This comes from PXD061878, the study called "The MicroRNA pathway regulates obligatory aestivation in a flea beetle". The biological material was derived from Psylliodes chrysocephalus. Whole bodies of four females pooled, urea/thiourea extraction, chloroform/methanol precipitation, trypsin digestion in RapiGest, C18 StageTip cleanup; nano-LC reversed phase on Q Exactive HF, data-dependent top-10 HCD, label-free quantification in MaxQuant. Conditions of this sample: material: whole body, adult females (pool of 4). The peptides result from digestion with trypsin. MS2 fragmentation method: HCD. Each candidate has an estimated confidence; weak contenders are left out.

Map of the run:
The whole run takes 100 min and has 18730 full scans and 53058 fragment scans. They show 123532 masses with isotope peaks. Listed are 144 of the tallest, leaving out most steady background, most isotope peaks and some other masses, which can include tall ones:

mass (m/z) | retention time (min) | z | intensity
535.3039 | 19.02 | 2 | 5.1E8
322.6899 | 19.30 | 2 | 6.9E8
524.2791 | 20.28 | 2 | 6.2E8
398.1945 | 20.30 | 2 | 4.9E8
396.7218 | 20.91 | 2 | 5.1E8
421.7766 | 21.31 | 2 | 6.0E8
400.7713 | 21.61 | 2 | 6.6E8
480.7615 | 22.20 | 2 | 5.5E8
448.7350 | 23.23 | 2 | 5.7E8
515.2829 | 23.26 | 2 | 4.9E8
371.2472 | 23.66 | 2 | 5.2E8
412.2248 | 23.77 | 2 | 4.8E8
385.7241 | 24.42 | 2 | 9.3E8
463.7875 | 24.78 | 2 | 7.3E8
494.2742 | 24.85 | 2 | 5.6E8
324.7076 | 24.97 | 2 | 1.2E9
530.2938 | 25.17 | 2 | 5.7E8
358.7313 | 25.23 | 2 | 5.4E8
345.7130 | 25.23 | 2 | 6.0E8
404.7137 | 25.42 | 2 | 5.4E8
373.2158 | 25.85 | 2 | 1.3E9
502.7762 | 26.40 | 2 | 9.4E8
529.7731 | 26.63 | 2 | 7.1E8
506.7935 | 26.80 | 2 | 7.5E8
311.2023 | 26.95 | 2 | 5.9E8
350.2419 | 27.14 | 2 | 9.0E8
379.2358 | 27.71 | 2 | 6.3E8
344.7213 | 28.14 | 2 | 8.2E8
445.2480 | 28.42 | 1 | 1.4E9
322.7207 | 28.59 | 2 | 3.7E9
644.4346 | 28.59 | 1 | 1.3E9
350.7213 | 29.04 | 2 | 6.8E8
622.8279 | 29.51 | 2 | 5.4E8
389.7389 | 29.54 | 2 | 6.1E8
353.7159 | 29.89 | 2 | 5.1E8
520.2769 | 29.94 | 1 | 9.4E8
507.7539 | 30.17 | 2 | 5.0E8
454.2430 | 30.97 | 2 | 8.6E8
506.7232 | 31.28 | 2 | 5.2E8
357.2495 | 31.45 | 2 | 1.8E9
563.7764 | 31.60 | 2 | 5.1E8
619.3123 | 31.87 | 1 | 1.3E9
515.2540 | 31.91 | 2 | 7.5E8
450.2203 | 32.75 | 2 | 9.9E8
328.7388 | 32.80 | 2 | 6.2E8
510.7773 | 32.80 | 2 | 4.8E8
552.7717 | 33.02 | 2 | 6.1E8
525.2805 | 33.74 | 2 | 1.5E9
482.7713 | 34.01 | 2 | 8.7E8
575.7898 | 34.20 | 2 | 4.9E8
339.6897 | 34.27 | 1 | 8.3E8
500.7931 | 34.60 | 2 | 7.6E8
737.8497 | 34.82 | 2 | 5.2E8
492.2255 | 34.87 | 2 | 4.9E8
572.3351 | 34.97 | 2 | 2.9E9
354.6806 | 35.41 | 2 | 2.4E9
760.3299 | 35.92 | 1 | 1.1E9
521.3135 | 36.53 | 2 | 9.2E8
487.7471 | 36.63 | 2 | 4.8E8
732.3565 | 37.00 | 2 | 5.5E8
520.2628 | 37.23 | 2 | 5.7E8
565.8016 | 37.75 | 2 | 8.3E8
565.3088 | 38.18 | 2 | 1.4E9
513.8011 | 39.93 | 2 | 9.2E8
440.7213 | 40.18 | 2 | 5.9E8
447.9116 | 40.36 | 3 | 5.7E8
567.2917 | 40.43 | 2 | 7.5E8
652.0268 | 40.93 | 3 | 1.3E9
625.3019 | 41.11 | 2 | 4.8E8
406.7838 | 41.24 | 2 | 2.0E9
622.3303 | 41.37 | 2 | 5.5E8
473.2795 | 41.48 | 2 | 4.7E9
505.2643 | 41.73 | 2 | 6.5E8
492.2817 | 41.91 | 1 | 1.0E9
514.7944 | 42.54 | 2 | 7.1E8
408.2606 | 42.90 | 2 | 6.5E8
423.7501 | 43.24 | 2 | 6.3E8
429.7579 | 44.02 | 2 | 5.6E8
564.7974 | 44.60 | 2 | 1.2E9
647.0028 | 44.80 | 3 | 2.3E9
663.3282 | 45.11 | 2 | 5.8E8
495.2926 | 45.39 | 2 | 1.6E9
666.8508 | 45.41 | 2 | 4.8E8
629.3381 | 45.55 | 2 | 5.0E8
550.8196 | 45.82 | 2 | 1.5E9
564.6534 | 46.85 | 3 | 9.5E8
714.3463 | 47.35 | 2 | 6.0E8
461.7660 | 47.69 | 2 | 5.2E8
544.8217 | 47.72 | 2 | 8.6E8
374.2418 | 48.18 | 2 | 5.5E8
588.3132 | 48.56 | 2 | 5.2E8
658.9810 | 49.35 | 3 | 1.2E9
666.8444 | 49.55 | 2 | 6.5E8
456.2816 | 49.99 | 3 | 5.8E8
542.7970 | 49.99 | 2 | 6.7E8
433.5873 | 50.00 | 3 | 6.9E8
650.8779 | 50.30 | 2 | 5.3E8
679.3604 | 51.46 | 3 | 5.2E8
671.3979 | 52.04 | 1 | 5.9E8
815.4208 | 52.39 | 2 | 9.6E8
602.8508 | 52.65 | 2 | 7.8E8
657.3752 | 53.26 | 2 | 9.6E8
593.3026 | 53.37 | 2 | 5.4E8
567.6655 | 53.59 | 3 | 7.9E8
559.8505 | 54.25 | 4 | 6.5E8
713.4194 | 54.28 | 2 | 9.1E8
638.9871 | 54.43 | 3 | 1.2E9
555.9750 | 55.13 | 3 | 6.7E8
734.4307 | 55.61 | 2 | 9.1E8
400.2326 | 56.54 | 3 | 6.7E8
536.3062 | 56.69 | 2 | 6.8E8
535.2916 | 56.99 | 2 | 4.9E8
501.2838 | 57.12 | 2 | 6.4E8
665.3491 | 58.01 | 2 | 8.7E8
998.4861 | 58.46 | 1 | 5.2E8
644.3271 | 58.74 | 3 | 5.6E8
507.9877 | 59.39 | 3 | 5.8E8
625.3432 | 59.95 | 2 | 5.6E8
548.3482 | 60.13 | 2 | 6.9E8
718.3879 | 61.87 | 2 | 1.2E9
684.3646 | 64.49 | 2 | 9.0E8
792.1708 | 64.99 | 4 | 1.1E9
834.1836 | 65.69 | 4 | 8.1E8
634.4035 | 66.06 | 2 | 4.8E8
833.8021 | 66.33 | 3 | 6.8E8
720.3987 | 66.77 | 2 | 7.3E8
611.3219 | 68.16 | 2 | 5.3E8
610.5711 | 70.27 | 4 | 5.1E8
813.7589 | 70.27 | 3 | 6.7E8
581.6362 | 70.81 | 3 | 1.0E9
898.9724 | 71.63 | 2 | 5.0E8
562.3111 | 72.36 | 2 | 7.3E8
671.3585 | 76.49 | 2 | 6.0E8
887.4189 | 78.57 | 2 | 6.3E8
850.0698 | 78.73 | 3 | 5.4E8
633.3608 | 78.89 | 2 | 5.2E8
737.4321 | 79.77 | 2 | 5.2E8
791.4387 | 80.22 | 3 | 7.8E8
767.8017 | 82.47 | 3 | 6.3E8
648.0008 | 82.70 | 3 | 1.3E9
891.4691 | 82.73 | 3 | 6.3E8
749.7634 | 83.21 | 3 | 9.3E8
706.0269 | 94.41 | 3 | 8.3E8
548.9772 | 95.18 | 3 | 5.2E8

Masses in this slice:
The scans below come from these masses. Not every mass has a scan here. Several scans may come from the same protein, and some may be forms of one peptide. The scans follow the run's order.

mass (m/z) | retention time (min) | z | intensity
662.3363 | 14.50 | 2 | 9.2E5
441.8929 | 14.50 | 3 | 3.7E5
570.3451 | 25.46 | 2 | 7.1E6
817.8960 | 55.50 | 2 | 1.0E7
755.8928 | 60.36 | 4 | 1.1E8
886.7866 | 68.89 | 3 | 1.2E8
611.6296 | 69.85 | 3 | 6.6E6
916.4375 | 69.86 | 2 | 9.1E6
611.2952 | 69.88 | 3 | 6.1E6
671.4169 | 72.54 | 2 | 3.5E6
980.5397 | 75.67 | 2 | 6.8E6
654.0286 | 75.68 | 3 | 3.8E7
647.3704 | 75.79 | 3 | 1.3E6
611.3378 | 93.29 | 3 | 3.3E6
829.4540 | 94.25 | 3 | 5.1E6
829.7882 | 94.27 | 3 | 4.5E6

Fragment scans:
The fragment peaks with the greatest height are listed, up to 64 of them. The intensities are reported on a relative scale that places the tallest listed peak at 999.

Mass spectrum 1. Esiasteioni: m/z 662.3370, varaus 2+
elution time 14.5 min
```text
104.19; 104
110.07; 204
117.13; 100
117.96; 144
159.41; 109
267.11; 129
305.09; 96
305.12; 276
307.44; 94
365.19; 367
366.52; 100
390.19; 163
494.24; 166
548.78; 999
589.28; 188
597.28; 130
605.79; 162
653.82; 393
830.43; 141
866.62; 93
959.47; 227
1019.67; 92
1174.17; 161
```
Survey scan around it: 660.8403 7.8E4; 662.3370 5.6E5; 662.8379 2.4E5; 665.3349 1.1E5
Fragment matches:
390.19 → y3 +NEK
589.28 → y5 +AQ
830.43 → y7 +LQ
959.47 → y8 +E
548.78 → y9^2+ +H
605.79 → y10^2+ +N
365.19 → b3 +INH
494.24 → b4 +E
597.28 → y10-NH3^2+
653.82 → parent-NH3^2+
267.11 → HE internal
110.07 → immonium H
Suggested sequence: INHELQAQNEK
Chance of being right: 0.95

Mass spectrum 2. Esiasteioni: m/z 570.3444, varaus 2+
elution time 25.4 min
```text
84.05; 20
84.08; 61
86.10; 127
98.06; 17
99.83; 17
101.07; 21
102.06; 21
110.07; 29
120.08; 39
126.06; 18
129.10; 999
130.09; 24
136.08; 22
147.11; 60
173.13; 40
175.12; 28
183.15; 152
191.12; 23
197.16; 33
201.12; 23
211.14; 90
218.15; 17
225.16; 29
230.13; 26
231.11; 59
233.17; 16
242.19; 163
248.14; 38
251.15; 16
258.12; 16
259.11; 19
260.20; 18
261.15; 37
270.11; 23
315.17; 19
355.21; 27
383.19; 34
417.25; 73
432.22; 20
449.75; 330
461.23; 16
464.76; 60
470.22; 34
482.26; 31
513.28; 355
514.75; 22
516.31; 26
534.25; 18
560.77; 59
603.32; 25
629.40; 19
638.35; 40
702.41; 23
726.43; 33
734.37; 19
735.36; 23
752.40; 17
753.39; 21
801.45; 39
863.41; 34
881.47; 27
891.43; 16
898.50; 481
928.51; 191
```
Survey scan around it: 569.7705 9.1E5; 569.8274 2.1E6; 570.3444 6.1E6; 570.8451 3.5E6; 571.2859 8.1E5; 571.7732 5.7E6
Fragment matches:
147.11 → y1 +K
261.15 → y2 +N
417.25 → y4 +GV
516.31 → y5 +V
629.40 → y6 +L
801.45 → y8 +GD
898.50 → y9 +P
449.75 → y9^2+
242.19 → b2 +LK
129.10 → y1-H2O
130.09 → y1-NH3
881.47 → y9-NH3
225.16 → b2-NH3
270.11 → PGD internal
383.19 → PGDL internal
482.26 → PGDLV internal
84.08 → immonium K-NH3
86.10 → immonium L/I
Suggested sequence: LKPGDLVGVNK
Chance of being right: 0.95

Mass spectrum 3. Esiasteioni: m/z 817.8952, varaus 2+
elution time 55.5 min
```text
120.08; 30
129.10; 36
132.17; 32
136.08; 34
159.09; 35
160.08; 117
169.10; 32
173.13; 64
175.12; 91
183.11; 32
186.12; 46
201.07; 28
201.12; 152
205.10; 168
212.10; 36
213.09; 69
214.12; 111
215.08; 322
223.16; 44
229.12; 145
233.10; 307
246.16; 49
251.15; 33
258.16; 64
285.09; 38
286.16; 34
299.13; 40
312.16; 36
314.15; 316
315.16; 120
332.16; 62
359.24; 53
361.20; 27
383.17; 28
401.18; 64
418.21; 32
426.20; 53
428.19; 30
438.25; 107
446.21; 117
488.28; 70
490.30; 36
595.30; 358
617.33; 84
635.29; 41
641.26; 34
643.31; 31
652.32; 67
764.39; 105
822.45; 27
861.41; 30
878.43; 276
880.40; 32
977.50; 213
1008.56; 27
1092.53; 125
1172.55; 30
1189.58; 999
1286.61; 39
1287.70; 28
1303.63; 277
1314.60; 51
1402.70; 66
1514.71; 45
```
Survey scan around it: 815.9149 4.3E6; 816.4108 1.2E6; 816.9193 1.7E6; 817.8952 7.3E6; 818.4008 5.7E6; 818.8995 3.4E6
Fragment matches:
175.12 → y1 +R
246.16 → y2 +A
359.24 → y3 +L
488.28 → y4 +E
617.33 → y5 +E
764.39 → y6 +F
878.43 → y7 +N
977.50 → y8 +V
1092.53 → y9 +D
1189.58 → y10 +P
595.30 → y10^2+
1303.63 → y11 +N
652.32 → y11^2+
1402.70 → y12 +V
233.10 → b2 +MT
332.16 → b3 +V
446.21 → b4 +N
861.41 → y7-NH3
1172.55 → y10-NH3
1286.61 → y11-NH3
643.31 → y11-H2O^2+
215.08 → b2-H2O
314.15 → b3-H2O
428.19 → b4-H2O
641.26 → b6-NH3
205.10 → a2
418.21 → a4
173.13 → TV-CO internal
183.11 → TV-H2O internal
186.12 → VN-CO internal
201.12 → TV internal
212.10 → NP internal
213.09 → PD internal
214.12 → VN internal
312.16 → PDV internal
315.16 → TVN internal
426.20 → VNPD internal
120.08 → immonium F
Suggested sequence: MTVNPDVNFEELAR
Chance of being right: 0.99

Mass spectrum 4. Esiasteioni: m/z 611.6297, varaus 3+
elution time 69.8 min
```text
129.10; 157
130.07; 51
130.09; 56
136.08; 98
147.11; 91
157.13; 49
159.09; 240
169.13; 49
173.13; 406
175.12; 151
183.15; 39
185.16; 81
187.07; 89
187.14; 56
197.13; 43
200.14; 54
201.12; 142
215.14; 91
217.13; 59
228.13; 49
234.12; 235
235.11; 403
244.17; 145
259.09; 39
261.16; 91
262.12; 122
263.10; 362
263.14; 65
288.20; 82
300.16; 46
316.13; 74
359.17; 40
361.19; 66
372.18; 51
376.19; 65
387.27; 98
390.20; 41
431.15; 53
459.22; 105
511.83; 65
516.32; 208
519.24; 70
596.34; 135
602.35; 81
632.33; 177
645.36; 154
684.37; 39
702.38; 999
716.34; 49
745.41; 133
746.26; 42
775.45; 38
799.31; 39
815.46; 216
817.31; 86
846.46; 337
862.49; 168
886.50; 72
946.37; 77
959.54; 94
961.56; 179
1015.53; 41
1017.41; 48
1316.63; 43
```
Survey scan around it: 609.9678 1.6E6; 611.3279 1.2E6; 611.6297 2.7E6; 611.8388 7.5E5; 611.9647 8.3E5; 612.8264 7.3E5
Fragment matches:
175.12 → y1 +R
288.20 → y2 +L
387.27 → y3 +V
516.32 → y4 +E
645.36 → y5 +E
702.38 → y6 +G
815.46 → y7 +L
886.50 → y8 +A
1015.53 → y9 +E
1316.63 → y12 +DGE
201.12 → b2 +SI
946.37 → b8
1017.41 → b9 +A
684.37 → y6-H2O
173.13 → a2
300.16 → LGE internal
159.09 → immonium W
Suggested sequence: SIWEDGEEALGEEVLR as its M+1 isotope
Chance of being right: 0.99

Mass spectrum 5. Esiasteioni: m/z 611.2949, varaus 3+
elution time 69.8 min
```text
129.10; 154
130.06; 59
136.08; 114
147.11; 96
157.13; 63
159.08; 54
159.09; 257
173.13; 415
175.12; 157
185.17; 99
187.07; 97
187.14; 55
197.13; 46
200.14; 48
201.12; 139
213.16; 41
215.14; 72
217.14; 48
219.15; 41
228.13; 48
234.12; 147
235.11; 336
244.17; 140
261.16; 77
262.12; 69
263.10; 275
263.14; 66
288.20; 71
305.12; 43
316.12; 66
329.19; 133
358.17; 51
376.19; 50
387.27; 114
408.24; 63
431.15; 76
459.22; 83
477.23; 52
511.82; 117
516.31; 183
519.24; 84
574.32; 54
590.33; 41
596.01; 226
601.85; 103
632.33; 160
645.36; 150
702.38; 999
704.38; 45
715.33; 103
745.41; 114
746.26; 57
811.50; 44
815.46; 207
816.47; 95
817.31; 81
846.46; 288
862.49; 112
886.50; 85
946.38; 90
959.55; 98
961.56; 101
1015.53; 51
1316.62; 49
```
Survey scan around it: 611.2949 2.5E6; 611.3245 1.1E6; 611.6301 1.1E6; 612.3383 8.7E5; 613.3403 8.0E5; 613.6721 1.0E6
Fragment matches:
175.12 → y1 +R
288.20 → y2 +L
387.27 → y3 +V
516.31 → y4 +E
645.36 → y5 +E
702.38 → y6 +G
815.46 → y7 +L
408.24 → y7^2+
886.50 → y8 +A
1015.53 → y9 +E
201.12 → b2 +SI
946.38 → b8
173.13 → a2
159.09 → immonium W
Suggested sequence: SIWEDGEEALGEEVLR
Chance of being right: 0.99

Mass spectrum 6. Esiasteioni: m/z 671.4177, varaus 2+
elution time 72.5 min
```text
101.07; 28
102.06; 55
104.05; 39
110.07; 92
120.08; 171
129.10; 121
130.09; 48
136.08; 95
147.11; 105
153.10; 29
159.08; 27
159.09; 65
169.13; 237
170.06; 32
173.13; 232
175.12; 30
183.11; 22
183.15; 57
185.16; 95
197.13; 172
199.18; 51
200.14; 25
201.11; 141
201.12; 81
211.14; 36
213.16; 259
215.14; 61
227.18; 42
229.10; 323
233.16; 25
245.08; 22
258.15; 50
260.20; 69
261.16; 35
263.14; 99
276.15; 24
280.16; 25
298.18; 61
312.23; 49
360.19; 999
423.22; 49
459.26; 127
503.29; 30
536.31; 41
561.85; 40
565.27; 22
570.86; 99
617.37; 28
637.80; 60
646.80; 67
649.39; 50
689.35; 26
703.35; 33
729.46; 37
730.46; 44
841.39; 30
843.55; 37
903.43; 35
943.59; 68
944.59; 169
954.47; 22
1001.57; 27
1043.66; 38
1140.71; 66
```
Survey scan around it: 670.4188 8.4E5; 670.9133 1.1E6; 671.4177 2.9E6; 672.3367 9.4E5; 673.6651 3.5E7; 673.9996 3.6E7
Fragment matches:
147.11 → y1 +K
260.20 → y2 +I
503.29 → y4 +QD
729.46 → y6 +LL
943.59 → y8 +TL
201.12 → b2 +SI
298.18 → b3 +P
129.10 → y1-H2O
130.09 → y1-NH3
561.85 → y10-NH3^2+
183.11 → b2-H2O
280.16 → b3-H2O
173.13 → a2
101.07 → immonium Q
730.46 → y6 isotope
944.59 → y8 isotope
Suggested sequence: SIPVTLLLQDIK as its M+2 isotope
Chance of being right: 0.90

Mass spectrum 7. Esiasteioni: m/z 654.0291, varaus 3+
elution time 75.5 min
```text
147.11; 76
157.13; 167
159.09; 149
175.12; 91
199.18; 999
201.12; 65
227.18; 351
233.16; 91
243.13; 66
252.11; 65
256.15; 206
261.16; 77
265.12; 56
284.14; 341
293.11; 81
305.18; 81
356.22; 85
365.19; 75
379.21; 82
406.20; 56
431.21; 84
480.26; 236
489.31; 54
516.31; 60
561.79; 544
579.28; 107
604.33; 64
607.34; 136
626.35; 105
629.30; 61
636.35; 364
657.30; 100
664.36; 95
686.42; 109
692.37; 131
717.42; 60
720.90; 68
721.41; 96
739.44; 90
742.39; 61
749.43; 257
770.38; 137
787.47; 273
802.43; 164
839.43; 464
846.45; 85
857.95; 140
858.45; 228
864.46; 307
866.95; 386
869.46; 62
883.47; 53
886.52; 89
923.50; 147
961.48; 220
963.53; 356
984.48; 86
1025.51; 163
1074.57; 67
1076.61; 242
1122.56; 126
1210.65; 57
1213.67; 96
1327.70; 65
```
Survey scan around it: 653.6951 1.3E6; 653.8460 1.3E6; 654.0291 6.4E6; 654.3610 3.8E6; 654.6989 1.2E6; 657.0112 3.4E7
Fragment matches:
147.11 → y1 +K
305.18 → y3 +GT
489.31 → y5 +AI
604.33 → y6 +D
717.42 → y7 +L
846.45 → y8 +E
961.48 → y9 +D
1074.57 → y10 +I
626.35 → b6
739.44 → b7 +I
886.52 → b8 +F
201.12 → y4-NH3^2+
721.41 → b7-H2O
869.46 → b8-NH3
Suggested sequence: EKSPAIIFIDELDAIGTK
Chance of being right: 0.90
Another precursor seems to contribute: IIEYLNHLVDLGVTGFR/3 at m/z 653.69, with y1 175.12, b2 227.18, b3 356.22, y3 379.21, y4 480.26, y6 636.35, y7 749.43, y8 864.46, b7 883.47, y9 963.53, y10 1076.61, b10 1210.65, y11 1213.67

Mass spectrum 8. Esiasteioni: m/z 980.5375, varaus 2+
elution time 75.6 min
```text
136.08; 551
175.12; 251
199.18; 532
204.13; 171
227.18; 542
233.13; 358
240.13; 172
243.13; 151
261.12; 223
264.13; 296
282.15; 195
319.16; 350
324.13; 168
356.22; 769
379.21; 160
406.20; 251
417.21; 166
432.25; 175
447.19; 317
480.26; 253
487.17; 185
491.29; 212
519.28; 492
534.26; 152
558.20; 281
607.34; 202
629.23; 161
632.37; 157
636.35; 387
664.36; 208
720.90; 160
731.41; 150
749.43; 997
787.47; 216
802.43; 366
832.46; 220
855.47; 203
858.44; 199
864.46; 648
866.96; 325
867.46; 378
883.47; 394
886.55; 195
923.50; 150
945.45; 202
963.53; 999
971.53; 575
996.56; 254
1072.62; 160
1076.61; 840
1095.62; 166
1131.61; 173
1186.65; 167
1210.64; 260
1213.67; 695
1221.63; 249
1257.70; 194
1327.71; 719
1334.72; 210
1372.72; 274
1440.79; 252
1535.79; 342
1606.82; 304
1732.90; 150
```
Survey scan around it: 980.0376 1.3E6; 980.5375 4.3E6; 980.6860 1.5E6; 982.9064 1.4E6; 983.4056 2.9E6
Fragment matches:
175.12 → y1 +R
379.21 → y3 +GF
480.26 → y4 +T
636.35 → y6 +GV
749.43 → y7 +L
864.46 → y8 +D
963.53 → y9 +V
1076.61 → y10 +L
1213.67 → y11 +H
607.34 → y11^2+
1327.71 → y12 +N
664.36 → y12^2+
1440.79 → y13 +L
720.90 → y13^2+
802.43 → y14^2+ +Y
1732.90 → y15 +E
866.96 → y15^2+
923.50 → y16^2+ +I
227.18 → b2 +II
356.22 → b3 +E
519.28 → b4 +Y
632.37 → b5 +L
883.47 → b7 +NH
996.56 → b8 +L
1095.62 → b9 +V
1210.64 → b10 +D
858.44 → y15-NH3^2+
199.18 → a2
491.29 → a4
855.47 → a7
971.53 → parent-NH3^2+
243.13 → IE internal
406.20 → IEY internal
136.08 → immonium Y
867.46 → y15^2+ isotope
Suggested sequence: IIEYLNHLVDLGVTGFR as its M+1 isotope
Chance of being right: 0.90

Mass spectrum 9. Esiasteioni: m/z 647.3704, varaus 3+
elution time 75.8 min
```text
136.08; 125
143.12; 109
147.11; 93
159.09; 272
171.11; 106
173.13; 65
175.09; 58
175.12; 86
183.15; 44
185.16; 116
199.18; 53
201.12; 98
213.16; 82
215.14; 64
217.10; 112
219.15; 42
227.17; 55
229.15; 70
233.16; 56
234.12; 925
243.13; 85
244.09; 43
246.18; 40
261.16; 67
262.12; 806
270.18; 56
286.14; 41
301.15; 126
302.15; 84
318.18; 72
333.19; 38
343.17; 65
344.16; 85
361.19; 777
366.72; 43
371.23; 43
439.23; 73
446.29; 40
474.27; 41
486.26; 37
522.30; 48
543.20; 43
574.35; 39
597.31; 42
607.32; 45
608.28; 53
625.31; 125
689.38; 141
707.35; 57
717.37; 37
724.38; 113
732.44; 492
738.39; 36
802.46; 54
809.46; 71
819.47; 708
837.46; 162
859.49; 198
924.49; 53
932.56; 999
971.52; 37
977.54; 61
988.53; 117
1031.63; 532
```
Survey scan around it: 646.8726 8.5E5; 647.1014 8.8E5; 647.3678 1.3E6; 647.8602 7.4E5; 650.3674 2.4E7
Fragment matches:
147.11 → y1 +K
246.18 → y2 +V
446.29 → y4 +SI
574.35 → y5 +Q
689.38 → y6 +D
802.46 → y7 +I
859.49 → y8 +G
988.53 → y9 +E
439.23 → b5
625.31 → b6 +W
724.38 → b7 +V
837.46 → b8 +L
229.15 → y2-NH3
215.14 → y4-NH3^2+
971.52 → y9-NH3
486.26 → y9-NH3^2+
608.28 → b6-NH3
707.35 → b7-NH3
597.31 → a6
809.46 → a8
159.09 → immonium W
Suggested sequence: VPAGNWVLIEGIDQSIVK as its M+2 isotope
Chance of being right: 0.90

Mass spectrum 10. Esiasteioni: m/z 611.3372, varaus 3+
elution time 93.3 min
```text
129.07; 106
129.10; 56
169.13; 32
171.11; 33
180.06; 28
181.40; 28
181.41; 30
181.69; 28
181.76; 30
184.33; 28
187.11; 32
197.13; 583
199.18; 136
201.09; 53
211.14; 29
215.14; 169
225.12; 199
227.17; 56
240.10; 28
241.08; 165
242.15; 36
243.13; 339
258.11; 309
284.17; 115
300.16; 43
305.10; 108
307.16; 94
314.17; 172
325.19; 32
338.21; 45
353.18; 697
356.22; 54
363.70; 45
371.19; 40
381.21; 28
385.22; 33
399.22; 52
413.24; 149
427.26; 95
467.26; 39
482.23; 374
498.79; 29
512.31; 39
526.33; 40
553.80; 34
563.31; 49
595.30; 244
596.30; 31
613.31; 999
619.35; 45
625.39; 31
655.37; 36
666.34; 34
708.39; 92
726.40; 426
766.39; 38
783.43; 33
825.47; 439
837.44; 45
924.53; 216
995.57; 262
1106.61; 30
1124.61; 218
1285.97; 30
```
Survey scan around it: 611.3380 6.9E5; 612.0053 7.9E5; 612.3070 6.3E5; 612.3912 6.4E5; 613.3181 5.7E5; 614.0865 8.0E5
Fragment matches:
284.17 → y2 +HK
385.22 → y3 +T
613.31 → y5 +PM
307.16 → y5^2+
726.40 → y6 +L
363.70 → y6^2+
825.47 → y7 +V
413.24 → y7^2+
924.53 → y8 +V
995.57 → y9 +A
1124.61 → y10 +E
619.35 → y11^2+ +I
225.12 → b2 +[Gln->pyro-Glu]-QI
353.18 → b3 +Q
482.23 → b4 +E
595.30 → b5 +L
708.39 → b6 +I
837.44 → b7 +E
1106.61 → b10 +AVV
129.10 → y1-H2O
553.80 → y10-H2O^2+
197.13 → a2
325.19 → a3
171.11 → AV internal
199.18 → LI-CO internal
201.09 → EA internal
211.14 → LP internal
215.14 → EL-CO internal
227.17 → LI internal
240.10 → QE-H2O internal
242.15 → IQ internal
243.13 → EL internal
258.11 → QE internal
300.16 → EAV internal
314.17 → IEA internal
338.21 → ELI-H2O internal
356.22 → ELI internal
399.22 → EAVV internal
427.26 → LIEA internal
Suggested sequence: [Gln->pyro-Glu]-QIQELIEAVVLPMTHK
Chance of being right: 0.99

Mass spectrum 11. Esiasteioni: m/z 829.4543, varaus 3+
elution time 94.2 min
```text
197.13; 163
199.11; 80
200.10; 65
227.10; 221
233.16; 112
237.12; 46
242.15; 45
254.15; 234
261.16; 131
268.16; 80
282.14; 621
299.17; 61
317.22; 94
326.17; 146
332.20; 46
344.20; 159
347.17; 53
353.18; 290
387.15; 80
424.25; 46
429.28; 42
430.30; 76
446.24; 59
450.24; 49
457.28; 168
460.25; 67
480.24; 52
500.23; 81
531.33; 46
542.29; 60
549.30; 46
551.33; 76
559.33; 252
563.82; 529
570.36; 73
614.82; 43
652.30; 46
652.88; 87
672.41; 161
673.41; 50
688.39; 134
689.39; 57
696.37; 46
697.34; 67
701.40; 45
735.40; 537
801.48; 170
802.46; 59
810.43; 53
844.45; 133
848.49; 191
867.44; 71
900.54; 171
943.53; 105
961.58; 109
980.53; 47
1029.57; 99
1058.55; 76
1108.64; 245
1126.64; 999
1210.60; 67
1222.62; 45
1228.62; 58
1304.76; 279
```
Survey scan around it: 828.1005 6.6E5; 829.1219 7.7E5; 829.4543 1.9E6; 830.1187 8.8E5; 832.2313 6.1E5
Fragment matches:
317.22 → y3 +GIK
430.30 → y4 +L
688.39 → y6 +EE
801.48 → y7 +L
900.54 → y8 +V
1029.57 → y9 +E
1126.64 → y10 +P
563.82 → y10^2+
261.16 → b2 +IF
332.20 → b3 +A
460.25 → b4 +Q
559.33 → b5 +V
672.41 → b6 +L
844.45 → b8 +GD
943.53 → b9 +V
1058.55 → b10 +D
1108.64 → y10-H2O
1228.62 → b12-H2O
233.16 → a2
531.33 → a5
199.11 → PE-CO internal
200.10 → AQ internal
227.10 → PE internal
299.17 → AQV internal
326.17 → PEV internal
347.17 → FAQ internal
387.15 → GDVD internal
446.24 → FAQV internal
697.34 → PEVLEE internal
Suggested sequence: IFAQVLGDVDSTLPEVLEELGIK as its M+1 isotope
Chance of being right: 0.99

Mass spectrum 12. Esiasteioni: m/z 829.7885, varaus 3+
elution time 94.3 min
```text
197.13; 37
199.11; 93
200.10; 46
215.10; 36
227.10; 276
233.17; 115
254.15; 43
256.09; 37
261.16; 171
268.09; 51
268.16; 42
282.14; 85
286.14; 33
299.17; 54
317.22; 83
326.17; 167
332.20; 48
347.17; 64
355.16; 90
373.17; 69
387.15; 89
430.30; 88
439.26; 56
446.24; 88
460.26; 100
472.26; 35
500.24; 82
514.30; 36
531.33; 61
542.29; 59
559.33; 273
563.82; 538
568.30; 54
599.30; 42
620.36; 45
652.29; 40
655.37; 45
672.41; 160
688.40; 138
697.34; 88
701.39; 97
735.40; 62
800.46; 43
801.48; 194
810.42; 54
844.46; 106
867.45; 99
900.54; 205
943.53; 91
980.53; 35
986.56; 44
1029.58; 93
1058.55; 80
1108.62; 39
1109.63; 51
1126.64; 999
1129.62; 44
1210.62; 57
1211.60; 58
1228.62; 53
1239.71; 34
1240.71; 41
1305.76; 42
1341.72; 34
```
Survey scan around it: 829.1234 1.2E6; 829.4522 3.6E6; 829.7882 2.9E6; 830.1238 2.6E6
Fragment matches:
317.22 → y3 +GIK
430.30 → y4 +L
801.48 → y7 +LEE
900.54 → y8 +V
1029.58 → y9 +E
1126.64 → y10 +P
563.82 → y10^2+
1239.71 → y11 +L
620.36 → y11^2+
261.16 → b2 +IF
332.20 → b3 +A
460.26 → b4 +Q
672.41 → b6 +VL
844.46 → b8 +GD
943.53 → b9 +V
1058.55 → b10 +D
1108.62 → y10-H2O
542.29 → b5-NH3
1228.62 → b12-H2O
1341.72 → b13-H2O
233.17 → a2
199.11 → PE-CO internal
200.10 → AQ internal
215.10 → DV internal
227.10 → PE internal
286.14 → LGD internal
299.17 → AQV internal
326.17 → PEV internal
347.17 → FAQ internal
387.15 → GDVD internal
439.26 → LPEV internal
446.24 → FAQV internal
568.30 → PEVLE internal
697.34 → PEVLEE internal
1109.63 → y10-H2O isotope
1240.71 → y11 isotope
Suggested sequence: IFAQVLGDVDSTLPEVLEELGIK as its M+2 isotope
Chance of being right: 0.99

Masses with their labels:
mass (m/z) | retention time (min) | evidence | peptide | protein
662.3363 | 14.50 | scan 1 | INHELQAQNEK | AAA+ ATPase domain-containing protein (A0A9P0G9P2)
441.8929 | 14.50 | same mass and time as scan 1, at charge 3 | INHELQAQNEK | AAA+ ATPase domain-containing protein (A0A9P0G9P2)
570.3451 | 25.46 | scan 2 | LKPGDLVGVNK | AAA+ ATPase domain-containing protein (A0A9P0G9P2)
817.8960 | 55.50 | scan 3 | MTVNPDVNFEELAR | AAA+ ATPase domain-containing protein (A0A9P0G9P2)
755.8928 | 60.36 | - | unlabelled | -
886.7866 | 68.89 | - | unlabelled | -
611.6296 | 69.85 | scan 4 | SIWEDGEEALGEEVLR as its M+1 isotope | AAA+ ATPase domain-containing protein (A0A9P0G9P2)
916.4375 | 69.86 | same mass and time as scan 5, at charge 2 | SIWEDGEEALGEEVLR | AAA+ ATPase domain-containing protein (A0A9P0G9P2)
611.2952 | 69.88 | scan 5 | SIWEDGEEALGEEVLR | AAA+ ATPase domain-containing protein (A0A9P0G9P2)
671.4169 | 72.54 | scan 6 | SIPVTLLLQDIK as its M+2 isotope | 116 kDa U5 small nuclear ribonucleoprotein component (A0A9P0DBP5)
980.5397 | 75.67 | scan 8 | IIEYLNHLVDLGVTGFR as its M+1 isotope | a variant or close relative of Alpha-amylase (A0A9P0GIJ6)
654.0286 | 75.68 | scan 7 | EKSPAIIFIDELDAIGTK | AAA+ ATPase domain-containing protein (A0A9P0G9P2)
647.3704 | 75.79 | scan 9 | VPAGNWVLIEGIDQSIVK as its M+2 isotope | 116 kDa U5 small nuclear ribonucleoprotein component (A0A9P0DBP5)
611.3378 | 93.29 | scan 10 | [Gln->pyro-Glu]-QIQELIEAVVLPMTHK | AAA+ ATPase domain-containing protein (A0A9P0G9P2)
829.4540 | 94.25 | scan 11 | IFAQVLGDVDSTLPEVLEELGIK as its M+1 isotope | 116 kDa U5 small nuclear ribonucleoprotein component (A0A9P0DBP5)
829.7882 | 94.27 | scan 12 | IFAQVLGDVDSTLPEVLEELGIK as its M+2 isotope | 116 kDa U5 small nuclear ribonucleoprotein component (A0A9P0DBP5)

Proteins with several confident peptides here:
- Scans 1, 2, 3, 4, 5, 7 and 10: 6 peptides of AAA+ ATPase domain-containing protein (PSYICH_LOCUS3124, A0A9P0G9P2). These scans cover residues 8-23, 50-60, 133-143, 182-197, 265-282 and 361-374 of its 427 residues.
- Scans 6, 9, 11 and 12: 3 peptides of 116 kDa U5 small nuclear ribonucleoprotein component (PSYICH_LOCUS14224, A0A9P0DBP5). These scans cover residues 178-189, 376-398 and 540-557 of its 969 residues.